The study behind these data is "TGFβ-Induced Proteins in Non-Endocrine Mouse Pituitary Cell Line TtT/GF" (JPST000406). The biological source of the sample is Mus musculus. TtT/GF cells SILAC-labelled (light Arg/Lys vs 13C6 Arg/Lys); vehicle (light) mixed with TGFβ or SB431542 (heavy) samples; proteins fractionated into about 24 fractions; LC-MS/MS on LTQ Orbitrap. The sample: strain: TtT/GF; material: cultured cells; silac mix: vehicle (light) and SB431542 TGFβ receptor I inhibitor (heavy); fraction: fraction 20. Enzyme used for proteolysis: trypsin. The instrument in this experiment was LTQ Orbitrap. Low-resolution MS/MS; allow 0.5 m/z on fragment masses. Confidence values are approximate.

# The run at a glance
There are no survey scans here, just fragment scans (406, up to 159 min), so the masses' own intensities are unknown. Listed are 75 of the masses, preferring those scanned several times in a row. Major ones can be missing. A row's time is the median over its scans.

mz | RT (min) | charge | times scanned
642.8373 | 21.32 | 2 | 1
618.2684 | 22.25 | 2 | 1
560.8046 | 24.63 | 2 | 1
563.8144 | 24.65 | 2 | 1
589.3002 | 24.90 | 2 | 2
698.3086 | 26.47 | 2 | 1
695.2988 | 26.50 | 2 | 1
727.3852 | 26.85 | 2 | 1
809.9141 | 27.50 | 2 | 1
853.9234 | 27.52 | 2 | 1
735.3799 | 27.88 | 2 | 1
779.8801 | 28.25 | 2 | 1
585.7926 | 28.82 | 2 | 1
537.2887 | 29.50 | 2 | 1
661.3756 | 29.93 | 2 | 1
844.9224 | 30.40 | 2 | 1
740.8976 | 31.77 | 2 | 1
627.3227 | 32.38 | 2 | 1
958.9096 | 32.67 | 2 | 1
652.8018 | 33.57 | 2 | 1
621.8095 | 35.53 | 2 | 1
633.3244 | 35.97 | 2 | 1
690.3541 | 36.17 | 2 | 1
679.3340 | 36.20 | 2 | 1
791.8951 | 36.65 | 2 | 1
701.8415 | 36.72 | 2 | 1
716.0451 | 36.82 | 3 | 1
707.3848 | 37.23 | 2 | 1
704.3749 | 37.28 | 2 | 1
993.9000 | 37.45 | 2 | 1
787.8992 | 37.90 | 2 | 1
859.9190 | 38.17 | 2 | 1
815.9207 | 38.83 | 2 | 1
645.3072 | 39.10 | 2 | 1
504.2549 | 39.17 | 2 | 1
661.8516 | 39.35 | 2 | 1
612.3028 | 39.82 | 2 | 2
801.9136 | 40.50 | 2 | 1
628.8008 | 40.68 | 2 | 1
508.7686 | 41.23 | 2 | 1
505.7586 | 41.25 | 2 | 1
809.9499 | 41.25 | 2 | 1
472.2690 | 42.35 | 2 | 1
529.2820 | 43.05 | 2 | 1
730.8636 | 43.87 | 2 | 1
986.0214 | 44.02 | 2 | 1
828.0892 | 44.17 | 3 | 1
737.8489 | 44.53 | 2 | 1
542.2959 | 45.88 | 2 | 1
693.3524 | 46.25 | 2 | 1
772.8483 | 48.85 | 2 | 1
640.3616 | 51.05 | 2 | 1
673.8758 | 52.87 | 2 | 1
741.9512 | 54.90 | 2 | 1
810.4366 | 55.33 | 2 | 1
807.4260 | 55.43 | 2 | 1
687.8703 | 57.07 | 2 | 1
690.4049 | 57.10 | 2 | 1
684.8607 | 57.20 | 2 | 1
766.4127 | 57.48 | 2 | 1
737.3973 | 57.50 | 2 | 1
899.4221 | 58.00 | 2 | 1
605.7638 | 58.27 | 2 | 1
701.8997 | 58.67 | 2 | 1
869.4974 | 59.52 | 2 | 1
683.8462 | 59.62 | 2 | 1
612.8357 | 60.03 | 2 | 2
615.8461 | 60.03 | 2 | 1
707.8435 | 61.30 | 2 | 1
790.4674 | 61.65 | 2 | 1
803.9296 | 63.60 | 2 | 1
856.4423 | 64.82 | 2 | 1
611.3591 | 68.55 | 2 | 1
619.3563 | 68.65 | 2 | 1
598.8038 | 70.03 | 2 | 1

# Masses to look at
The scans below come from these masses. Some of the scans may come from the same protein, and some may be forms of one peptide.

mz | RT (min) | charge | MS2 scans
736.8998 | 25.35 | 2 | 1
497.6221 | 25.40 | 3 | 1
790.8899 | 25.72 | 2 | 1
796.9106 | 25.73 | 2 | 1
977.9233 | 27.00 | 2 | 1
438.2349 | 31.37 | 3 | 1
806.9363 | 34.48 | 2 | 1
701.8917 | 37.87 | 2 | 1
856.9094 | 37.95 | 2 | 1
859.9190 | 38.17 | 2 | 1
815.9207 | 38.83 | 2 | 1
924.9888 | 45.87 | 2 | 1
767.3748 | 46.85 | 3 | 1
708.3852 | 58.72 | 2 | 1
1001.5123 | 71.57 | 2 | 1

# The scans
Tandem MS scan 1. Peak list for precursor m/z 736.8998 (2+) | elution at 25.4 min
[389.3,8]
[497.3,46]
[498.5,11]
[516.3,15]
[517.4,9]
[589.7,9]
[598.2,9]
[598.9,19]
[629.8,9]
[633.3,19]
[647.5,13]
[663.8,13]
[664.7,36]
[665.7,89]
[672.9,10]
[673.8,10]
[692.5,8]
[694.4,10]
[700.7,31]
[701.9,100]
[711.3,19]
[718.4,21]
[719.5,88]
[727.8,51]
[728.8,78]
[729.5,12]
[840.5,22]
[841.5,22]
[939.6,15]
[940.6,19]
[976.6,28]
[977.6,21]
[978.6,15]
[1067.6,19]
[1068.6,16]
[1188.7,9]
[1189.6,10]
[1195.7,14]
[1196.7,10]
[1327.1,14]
Annotated peaks: 728.8 is precursor-NH3++, 727.8 is precursor-H2O++, 497.3 is b(4), 976.6 is y(8), 840.5 is b(7), 977.6 is y(8) M+1, 633.3 is y(5), 1067.6 is b(9), 711.3 is b(6), 516.3 is y(4)-H2O, 939.6 is b(8), 1195.7 is b(10), 498.5 is b(4) M+1, 1196.7 is b(10) M+1, 694.4 is b(6)-NH3, 598.2 is b(5), 1188.7 is y(10), 389.3 is y(3)-NH3
First choice: RKPDTIEVQQMK (prob. 0.99)
Protein: Moesin (Msn, P26041) (or a close relative)

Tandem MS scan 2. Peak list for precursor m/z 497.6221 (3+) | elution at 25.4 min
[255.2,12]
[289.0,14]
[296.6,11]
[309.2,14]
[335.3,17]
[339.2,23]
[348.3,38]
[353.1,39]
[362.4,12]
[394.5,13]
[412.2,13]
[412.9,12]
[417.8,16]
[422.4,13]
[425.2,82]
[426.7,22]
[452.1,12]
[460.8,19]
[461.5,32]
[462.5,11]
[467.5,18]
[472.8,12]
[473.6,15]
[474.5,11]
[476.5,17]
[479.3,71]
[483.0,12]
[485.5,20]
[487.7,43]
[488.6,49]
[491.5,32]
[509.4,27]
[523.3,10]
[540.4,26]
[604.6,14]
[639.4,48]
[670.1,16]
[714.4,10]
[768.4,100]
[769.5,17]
Annotated peaks: 768.4 is y(6), 639.4 is y(5), 509.4 is b(4), 540.4 is y(4) or b(9)++, 426.7 is b(7)++, 467.5 is b(8)-H2O++, 769.5 is y(6) M+1, 476.5 is b(8)++, 670.1 is b(11)++, 604.6 is b(10)++, 412.2 is y(3), 255.2 is b(4)++, 362.4 is b(6)++, 523.3 is y(4)-NH3
First choice: R(+6.02)K(+6.02)PDTIEVQQMK(+6.02) (prob. 0.99)
Protein: Moesin (Msn, P26041) (or a close relative)

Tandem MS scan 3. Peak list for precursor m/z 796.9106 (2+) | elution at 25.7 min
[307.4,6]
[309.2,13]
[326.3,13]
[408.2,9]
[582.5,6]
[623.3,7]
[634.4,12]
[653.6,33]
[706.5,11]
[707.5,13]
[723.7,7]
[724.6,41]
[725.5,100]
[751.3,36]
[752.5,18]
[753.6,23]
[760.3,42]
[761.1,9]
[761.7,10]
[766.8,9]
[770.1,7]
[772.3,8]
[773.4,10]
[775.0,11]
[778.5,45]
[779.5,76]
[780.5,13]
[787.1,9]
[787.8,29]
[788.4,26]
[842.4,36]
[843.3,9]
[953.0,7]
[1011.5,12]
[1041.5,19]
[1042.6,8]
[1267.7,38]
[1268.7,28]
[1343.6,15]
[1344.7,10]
Annotated peaks: 1267.7 is y(12), 751.3 is b(6), 842.4 is y(8), 787.8 is precursor-H2O++, 1268.7 is y(12) M+1, 1041.5 is y(10), 752.5 is b(6) M+1, 1343.6 is b(12), 309.2 is b(2)-NH3, 326.3 is b(2), 1011.5 is b(8), 634.4 is y(12)++, 706.5 is y(13)-H2O++, 1344.7 is b(12) M+1, 843.3 is y(8) M+1, 408.2 is y(4), 1042.6 is y(10) M+1, 623.3 is b(5), 582.5 is y(6), 307.4 is y(3)
First choice: YR(+6.02)PEAQPYSSTGPK(+6.02) (prob. 0.99)
Protein: Tight junction protein 1 (Tjp1, P39447)

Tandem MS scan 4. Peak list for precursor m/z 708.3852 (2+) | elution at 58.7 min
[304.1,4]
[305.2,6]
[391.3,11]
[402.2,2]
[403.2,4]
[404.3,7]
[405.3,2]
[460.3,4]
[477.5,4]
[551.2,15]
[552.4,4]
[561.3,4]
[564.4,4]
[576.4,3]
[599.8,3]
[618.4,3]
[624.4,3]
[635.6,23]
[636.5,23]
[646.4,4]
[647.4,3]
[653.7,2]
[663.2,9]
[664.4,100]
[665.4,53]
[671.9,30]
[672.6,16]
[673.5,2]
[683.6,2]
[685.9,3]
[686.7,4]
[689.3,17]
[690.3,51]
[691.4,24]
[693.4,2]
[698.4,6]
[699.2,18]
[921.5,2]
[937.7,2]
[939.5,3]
Annotated peaks: 664.4 is b(6), 665.4 is b(6) M+1, 699.2 is precursor-H2O++, 477.5 is y(4), 646.4 is b(6)-H2O, 460.3 is y(4)-NH3, 939.5 is b(8), 576.4 is y(10)++, 624.4 is y(5), 921.5 is b(8)-H2O
First choice: TYTIANQFPLNK(+6.02) (prob. 0.25)
Protein: Phenylalanine--tRNA ligase beta subunit (Farsb, Q9WUA2), if the peptide is right

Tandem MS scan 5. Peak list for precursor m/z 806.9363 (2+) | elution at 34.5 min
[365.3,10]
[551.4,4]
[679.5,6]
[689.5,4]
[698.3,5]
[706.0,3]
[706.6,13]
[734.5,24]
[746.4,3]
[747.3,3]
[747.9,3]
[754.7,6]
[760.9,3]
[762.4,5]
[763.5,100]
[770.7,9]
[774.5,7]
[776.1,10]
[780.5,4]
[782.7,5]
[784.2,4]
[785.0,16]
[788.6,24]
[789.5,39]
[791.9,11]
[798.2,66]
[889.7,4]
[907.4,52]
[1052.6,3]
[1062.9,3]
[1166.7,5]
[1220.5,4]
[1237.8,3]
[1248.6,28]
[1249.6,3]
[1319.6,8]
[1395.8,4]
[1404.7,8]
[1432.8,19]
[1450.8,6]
Annotated peaks: 763.5 is y(15)++, 798.2 is precursor-H2O++, 907.4 is y(9), 1248.6 is b(13), 1432.8 is b(15), 706.6 is b(7), 365.3 is y(3), 1319.6 is b(14), 679.5 is y(7), 1166.7 is y(11)-NH3, 689.5 is b(7)-NH3, 1395.8 is y(14)-NH3, 551.4 is y(5), 1237.8 is y(12)-NH3, 1052.6 is y(10)-NH3, 1249.6 is b(13) M+1
First choice: SIGTANR(+6.02)PMGAGEALR(+6.02) (prob. 0.90)
Protein: Interleukin enhancer-binding factor 3 (Ilf3, Q9Z1X4)

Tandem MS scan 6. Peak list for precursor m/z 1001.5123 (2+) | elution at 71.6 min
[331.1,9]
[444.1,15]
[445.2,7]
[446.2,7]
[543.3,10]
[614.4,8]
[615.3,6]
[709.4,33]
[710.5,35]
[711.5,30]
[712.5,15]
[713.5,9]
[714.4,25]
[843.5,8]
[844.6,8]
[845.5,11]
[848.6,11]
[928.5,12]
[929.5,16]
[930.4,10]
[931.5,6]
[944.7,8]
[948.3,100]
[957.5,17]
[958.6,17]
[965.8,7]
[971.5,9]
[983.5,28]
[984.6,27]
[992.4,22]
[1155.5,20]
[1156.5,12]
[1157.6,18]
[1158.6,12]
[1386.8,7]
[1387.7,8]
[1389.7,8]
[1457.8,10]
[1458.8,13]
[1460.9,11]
Annotated peaks: none
First choice: no peptide assigned

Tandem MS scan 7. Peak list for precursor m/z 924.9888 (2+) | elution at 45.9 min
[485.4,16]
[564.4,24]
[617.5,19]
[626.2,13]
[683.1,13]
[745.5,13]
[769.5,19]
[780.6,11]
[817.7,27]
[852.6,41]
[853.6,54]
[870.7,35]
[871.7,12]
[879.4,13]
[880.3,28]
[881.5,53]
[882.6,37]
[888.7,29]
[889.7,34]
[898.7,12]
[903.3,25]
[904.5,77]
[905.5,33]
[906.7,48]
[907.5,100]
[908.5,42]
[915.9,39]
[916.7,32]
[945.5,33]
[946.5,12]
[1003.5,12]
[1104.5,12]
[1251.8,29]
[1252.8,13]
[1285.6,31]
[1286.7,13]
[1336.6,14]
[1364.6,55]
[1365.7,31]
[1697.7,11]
Annotated peaks: 904.5 is b(9), 1364.6 is b(13), 881.5 is y(16)++, 915.9 is precursor-H2O++, 945.5 is y(8), 905.5 is b(9) M+1, 1285.6 is y(12), 1365.7 is b(13) M+1, 1251.8 is b(12), 817.7 is y(15)++, 564.4 is b(5), 485.4 is y(4), 745.5 is y(6), 683.1 is b(13)++, 1286.7 is y(12) M+1, 1252.8 is b(12) M+1, 1003.5 is b(10), 1104.5 is b(11), 946.5 is y(8) M+1
First choice: SQSVR(+6.02)PGADVTFIC(+57.02)TAK(+6.02) (prob. 0.99)
Protein: Basement membrane-specific heparan sulfate proteoglycan core protein (Hspg2, Q05793)

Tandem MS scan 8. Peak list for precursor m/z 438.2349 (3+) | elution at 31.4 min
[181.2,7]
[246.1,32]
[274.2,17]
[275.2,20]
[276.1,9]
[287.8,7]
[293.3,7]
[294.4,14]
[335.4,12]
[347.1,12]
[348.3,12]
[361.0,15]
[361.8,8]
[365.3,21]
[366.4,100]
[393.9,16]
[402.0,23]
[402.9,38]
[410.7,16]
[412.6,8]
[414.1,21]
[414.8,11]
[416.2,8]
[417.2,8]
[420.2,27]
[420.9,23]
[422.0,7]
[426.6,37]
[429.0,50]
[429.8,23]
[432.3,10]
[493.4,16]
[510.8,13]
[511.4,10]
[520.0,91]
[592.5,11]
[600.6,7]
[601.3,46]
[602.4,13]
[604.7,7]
Annotated peaks: 520.0 is y(10)++, 402.9 is y(8)++, 402.0 is b(7)-H2O++, 275.2 is b(2), 493.4 is y(5), 335.4 is y(3), 592.5 is y(6), 181.2 is y(1), 287.8 is y(6)-H2O++
First choice: NC(+57.02)PHIVVGTPGR(+6.02) (prob. 0.90)
Protein: Spliceosome RNA helicase Ddx39b (Ddx39b, Q9Z1N5)

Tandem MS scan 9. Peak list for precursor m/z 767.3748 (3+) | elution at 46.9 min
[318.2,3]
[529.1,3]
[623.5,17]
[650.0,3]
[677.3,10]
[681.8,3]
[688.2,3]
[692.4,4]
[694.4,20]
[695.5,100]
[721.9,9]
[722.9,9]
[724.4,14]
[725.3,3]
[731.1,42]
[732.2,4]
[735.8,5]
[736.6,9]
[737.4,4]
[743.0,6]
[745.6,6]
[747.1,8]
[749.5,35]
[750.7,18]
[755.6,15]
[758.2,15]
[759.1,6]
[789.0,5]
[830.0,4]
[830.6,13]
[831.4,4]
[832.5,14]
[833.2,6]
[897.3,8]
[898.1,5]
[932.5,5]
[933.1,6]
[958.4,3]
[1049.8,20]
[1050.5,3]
Annotated peaks: 1049.8 is y(19)++, 724.4 is b(7), 832.5 is y(15)++, 830.6 is y(8), 897.3 is y(16)++, 735.8 is b(13)++, 932.5 is y(17)++, 789.0 is y(14)++, 725.3 is b(7) M+1, 958.4 is y(9)
First choice: TTSFAESC(+57.02)K(+6.02)PVQQPSAFGSMK(+6.02) (prob. 0.85)
Protein: Glycogen synthase kinase-3 beta (Gsk3b, Q9WV60)

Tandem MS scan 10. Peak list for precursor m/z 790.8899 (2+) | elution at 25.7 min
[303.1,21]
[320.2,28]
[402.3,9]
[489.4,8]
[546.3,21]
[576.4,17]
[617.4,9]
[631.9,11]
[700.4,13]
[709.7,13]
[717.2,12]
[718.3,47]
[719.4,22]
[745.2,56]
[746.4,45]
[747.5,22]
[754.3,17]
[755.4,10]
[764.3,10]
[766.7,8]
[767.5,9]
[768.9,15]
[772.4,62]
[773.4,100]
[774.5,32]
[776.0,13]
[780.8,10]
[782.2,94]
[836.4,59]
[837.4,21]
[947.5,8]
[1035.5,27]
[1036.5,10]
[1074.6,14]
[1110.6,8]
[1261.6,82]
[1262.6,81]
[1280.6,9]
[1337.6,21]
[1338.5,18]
Annotated peaks: 782.2 is precursor-H2O++, 1261.6 is y(12), 1262.6 is y(12) M+1, 836.4 is y(8), 745.2 is b(6), 718.3 is b(13)++, 320.2 is b(2), 1035.5 is y(10), 1337.6 is b(12), 303.1 is b(2)-NH3, 837.4 is y(8) M+1, 546.3 is b(4), 1338.5 is b(12) M+1, 576.4 is y(6), 1074.6 is b(9)-H2O, 700.4 is y(13)-H2O++, 1036.5 is y(10) M+1, 1280.6 is b(11), 617.4 is b(5), 402.3 is y(4), 489.4 is y(5), 947.5 is y(9)-NH3
First choice: YRPEAQPYSSTGPK (prob. 0.99)
Protein: Tight junction protein 1 (Tjp1, P39447)

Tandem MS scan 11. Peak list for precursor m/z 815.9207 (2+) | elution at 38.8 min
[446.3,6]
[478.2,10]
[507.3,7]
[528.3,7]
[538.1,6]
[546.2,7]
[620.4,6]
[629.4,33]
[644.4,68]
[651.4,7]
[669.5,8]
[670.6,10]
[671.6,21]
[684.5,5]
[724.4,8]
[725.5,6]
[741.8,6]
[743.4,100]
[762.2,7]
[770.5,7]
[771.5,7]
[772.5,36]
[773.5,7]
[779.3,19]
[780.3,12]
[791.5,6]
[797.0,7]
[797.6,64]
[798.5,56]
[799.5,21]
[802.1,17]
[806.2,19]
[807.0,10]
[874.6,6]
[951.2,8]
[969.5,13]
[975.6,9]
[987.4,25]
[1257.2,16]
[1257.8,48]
Annotated peaks: 743.4 is y(7), 644.4 is y(6), 1257.8 is y(12), 772.5 is y(15)++, 629.4 is y(12)++, 987.4 is b(10), 969.5 is b(10)-H2O, 975.6 is y(9), 528.3 is b(6), 446.3 is y(4), 620.4 is y(12)-H2O++, 874.6 is y(8), 684.5 is y(13)-H2O++
First choice: STGQPGQTMVPTPAPR(+6.02) (prob. 0.99)
Protein: EH domain-binding protein 1-like protein 1 (Ehbp1l1, Q99MS7)

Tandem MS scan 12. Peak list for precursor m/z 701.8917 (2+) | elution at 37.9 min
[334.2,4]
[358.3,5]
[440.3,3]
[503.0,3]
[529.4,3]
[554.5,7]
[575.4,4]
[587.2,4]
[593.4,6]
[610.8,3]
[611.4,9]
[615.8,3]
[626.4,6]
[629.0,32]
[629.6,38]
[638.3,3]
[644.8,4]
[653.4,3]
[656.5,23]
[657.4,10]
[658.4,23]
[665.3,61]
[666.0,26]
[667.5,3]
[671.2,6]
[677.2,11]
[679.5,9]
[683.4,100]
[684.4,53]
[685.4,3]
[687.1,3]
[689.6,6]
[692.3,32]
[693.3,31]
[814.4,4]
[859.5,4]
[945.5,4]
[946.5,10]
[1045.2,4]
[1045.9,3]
Annotated peaks: 946.5 is y(8), 859.5 is y(7), 440.3 is b(4)-NH3
First choice: NNEVSFSQIK(+6.02)PK(+6.02) (prob. 0.30)
Protein: Receptor-type tyrosine-protein phosphatase eta (Ptprj, Q64455), if the peptide is right

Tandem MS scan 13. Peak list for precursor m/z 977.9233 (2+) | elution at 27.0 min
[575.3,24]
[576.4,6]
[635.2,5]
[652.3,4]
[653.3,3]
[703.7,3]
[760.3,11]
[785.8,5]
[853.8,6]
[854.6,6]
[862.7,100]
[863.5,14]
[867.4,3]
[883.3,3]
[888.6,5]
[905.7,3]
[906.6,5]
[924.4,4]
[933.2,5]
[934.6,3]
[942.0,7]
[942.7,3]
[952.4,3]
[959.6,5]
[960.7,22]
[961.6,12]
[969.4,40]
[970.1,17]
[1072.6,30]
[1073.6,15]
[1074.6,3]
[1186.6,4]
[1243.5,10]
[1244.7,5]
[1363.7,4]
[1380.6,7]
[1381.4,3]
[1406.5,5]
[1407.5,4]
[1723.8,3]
Annotated peaks: 862.7 is y(15)++, 969.4 is precursor-H2O++, 1072.6 is y(9), 575.3 is y(4), 1073.6 is y(9) M+1, 760.3 is y(6), 1243.5 is y(11), 1380.6 is b(13), 576.4 is y(4) M+1, 1406.5 is y(12), 888.6 is y(7), 1244.7 is y(11) M+1, 1407.5 is y(12) M+1, 1363.7 is b(13)-NH3, 1186.6 is y(10), 1723.8 is y(15), 1381.4 is b(13) M+1, 883.3 is b(8), 952.4 is a(9)
First choice: C(+57.02)APGYYGNPSQGQPC(+57.02)HR(+6.02) (prob. 0.99)
Protein: Basement membrane-specific heparan sulfate proteoglycan core protein (Hspg2, Q05793)

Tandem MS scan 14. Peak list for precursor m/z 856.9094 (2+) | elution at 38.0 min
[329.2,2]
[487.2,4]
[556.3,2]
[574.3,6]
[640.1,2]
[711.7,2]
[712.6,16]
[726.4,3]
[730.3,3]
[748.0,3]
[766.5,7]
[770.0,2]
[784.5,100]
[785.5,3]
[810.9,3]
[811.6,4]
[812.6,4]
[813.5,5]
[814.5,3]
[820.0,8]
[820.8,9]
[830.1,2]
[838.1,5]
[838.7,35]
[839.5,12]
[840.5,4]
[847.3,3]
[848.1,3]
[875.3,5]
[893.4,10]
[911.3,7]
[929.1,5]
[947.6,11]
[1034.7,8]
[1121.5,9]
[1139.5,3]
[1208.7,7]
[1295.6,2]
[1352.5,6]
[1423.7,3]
Annotated peaks: 784.5 is y(8), 947.6 is y(9), 1121.5 is y(11), 1034.7 is y(10), 911.3 is b(10)-H2O, 1352.5 is y(14), 813.5 is y(17)++, 1423.7 is b(16)-H2O, 785.5 is y(8) M+1, 848.1 is precursor-H2O++, 1139.5 is b(12), 726.4 is y(15)++, 329.2 is y(3), 556.3 is y(6)-H2O, 770.0 is y(16)++
First choice: SSSVGSSSSYPISSAGPR (prob. 0.99)
Protein: Plectin (Plec, Q9QXS1)

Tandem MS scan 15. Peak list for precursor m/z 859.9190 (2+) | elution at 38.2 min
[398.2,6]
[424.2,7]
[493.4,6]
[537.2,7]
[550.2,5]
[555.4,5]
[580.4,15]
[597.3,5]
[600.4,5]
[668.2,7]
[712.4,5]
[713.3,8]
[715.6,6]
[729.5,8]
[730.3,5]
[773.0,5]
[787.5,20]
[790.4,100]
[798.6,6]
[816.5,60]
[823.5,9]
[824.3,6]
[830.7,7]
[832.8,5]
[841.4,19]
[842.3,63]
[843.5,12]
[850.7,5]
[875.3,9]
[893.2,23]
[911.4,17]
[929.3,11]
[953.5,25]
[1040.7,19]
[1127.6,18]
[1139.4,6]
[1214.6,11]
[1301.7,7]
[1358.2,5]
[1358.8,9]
Compared with scan 14, the neutral mass is about 6.02 Da heavier. The peaks in common include that scan's b(12). Moved by the same mass: that scan's y(8) to 790.4, y(9) to 953.5, y(10) to 1040.7, y(11) to 1127.6, y(14) to 1358.8.
Annotated peaks: 790.4 is y(8), 816.5 is y(17)++, 953.5 is y(9), 1040.7 is y(10), 1127.6 is y(11), 911.4 is b(10)-H2O, 580.4 is y(6), 929.3 is b(10), 1214.6 is y(12), 1358.8 is y(14), 729.5 is y(15)++, 1301.7 is y(13), 493.4 is y(5), 1139.4 is b(12), 555.4 is y(11)-H2O++, 773.0 is y(16)++
First choice: SSSVGSSSSYPISSAGPR(+6.02) (prob. 0.99)
Protein: Plectin (Plec, Q9QXS1)

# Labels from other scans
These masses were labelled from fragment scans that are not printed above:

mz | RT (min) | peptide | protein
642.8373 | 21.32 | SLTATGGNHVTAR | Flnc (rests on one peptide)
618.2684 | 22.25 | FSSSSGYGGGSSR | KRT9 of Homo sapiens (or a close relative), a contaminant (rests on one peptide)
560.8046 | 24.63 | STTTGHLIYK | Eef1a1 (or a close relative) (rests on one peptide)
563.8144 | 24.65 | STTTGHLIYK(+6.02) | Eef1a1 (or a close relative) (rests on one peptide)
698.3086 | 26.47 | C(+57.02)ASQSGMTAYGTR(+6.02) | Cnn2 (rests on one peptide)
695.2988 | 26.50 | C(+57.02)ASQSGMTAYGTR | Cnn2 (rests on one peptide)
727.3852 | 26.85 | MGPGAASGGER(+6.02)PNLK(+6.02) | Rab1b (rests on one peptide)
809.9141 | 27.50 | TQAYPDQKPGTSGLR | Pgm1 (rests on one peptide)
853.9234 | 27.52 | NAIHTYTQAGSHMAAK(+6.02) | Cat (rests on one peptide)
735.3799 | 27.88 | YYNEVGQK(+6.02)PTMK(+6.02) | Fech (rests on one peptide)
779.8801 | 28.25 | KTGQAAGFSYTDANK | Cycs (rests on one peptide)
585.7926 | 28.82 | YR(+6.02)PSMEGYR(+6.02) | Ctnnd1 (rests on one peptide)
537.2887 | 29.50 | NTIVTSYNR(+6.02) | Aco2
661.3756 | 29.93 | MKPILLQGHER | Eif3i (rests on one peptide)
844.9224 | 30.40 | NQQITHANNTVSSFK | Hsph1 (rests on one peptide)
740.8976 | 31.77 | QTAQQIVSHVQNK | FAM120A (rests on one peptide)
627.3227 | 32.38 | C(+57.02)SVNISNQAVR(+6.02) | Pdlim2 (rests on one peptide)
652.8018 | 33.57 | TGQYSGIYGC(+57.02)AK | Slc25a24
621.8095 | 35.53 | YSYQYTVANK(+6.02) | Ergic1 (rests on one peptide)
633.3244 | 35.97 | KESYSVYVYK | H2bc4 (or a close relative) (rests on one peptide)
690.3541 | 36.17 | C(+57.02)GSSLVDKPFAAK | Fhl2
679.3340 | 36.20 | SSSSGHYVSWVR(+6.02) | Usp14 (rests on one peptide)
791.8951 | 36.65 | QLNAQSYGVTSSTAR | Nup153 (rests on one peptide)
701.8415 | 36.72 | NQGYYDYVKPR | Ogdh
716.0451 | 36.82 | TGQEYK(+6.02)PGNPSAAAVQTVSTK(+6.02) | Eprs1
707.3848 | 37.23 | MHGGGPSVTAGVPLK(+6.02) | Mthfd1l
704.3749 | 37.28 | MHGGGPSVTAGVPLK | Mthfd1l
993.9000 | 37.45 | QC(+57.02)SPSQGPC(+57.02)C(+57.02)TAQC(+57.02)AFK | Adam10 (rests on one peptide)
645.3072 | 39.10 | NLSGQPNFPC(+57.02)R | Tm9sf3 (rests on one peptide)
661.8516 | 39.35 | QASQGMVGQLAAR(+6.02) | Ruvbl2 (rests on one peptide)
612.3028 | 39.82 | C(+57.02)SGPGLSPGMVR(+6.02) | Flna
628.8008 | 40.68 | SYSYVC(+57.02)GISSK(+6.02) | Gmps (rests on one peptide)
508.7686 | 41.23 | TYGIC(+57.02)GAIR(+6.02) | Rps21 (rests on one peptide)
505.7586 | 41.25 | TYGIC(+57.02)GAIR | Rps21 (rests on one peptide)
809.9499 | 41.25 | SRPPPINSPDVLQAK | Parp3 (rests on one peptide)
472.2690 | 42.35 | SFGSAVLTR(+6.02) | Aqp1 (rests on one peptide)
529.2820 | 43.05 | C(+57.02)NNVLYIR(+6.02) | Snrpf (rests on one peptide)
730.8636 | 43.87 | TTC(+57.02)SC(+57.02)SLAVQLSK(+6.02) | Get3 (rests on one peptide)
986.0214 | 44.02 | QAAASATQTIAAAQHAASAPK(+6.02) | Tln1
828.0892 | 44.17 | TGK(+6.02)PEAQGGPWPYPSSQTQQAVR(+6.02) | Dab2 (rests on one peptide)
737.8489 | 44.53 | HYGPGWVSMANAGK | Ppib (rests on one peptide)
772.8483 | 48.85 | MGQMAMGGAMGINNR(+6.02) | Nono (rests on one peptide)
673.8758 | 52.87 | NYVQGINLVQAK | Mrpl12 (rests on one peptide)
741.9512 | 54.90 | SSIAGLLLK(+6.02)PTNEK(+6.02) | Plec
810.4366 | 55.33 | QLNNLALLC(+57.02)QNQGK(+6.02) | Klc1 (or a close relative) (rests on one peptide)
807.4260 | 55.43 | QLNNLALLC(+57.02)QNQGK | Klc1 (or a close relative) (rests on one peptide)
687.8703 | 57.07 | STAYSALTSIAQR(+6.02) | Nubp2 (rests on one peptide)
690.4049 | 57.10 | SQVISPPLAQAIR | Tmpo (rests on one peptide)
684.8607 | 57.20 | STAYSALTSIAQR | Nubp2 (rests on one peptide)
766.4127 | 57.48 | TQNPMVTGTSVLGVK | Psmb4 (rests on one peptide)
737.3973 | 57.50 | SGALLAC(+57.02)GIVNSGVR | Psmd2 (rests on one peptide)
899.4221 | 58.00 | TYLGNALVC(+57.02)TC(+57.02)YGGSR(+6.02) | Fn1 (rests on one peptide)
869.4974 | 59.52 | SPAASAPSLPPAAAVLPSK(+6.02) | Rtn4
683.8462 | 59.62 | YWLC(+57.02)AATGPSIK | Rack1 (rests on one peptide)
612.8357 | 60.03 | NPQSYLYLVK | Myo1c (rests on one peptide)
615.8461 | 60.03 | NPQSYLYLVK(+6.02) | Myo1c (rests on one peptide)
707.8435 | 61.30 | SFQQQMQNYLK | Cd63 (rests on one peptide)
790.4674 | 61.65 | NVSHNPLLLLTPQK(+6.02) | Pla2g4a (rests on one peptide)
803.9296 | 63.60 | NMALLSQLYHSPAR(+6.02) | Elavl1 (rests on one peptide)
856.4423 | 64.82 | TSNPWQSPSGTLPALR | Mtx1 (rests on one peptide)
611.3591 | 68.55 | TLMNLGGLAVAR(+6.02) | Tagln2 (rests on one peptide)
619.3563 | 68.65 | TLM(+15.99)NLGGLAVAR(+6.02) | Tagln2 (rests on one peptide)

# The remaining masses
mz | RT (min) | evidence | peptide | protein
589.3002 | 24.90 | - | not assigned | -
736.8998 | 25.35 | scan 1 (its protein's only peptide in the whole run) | RKPDTIEVQQMK | Msn (or a close relative) (rests on one peptide)
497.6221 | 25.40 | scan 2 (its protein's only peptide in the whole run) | R(+6.02)K(+6.02)PDTIEVQQMK(+6.02) | Msn (or a close relative) (rests on one peptide)
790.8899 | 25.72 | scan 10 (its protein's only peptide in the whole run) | YRPEAQPYSSTGPK | Tjp1 (rests on one peptide)
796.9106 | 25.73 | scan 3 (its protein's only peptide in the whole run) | YR(+6.02)PEAQPYSSTGPK(+6.02) | Tjp1 (rests on one peptide)
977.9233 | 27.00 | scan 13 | C(+57.02)APGYYGNPSQGQPC(+57.02)HR(+6.02) | Hspg2
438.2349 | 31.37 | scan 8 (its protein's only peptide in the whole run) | NC(+57.02)PHIVVGTPGR(+6.02) | Ddx39b (rests on one peptide)
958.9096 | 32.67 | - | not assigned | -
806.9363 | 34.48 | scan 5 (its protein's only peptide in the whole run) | SIGTANR(+6.02)PMGAGEALR(+6.02) | Ilf3 (rests on one peptide)
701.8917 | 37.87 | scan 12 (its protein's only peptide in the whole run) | NNEVSFSQIK(+6.02)PK(+6.02) (only a guess) | Ptprj, if the peptide is right (rests on one peptide)
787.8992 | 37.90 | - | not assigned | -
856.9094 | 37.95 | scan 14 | SSSVGSSSSYPISSAGPR | Plec
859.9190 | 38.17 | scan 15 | SSSVGSSSSYPISSAGPR(+6.02) | Plec
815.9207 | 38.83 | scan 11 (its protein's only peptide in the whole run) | STGQPGQTMVPTPAPR(+6.02) | Ehbp1l1 (rests on one peptide)
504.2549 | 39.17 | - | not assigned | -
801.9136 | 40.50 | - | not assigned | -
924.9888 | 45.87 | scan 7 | SQSVR(+6.02)PGADVTFIC(+57.02)TAK(+6.02) | Hspg2
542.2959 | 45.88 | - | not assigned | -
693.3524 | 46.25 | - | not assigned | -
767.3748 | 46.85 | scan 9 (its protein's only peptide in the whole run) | TTSFAESC(+57.02)K(+6.02)PVQQPSAFGSMK(+6.02) | Gsk3b (rests on one peptide)
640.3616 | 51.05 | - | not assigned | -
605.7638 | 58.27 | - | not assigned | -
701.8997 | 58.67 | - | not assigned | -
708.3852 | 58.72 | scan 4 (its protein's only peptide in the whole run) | TYTIANQFPLNK(+6.02) (only a guess) | Farsb, if the peptide is right (rests on one peptide)
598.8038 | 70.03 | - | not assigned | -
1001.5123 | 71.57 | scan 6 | not assigned | -

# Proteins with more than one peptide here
- Scans 7 and 13: 2 peptides of Basement membrane-specific heparan sulfate proteoglycan core protein (Hspg2, Q05793). These scans cover residues 1249-1265 and 1779-1795 of its 3707 residues.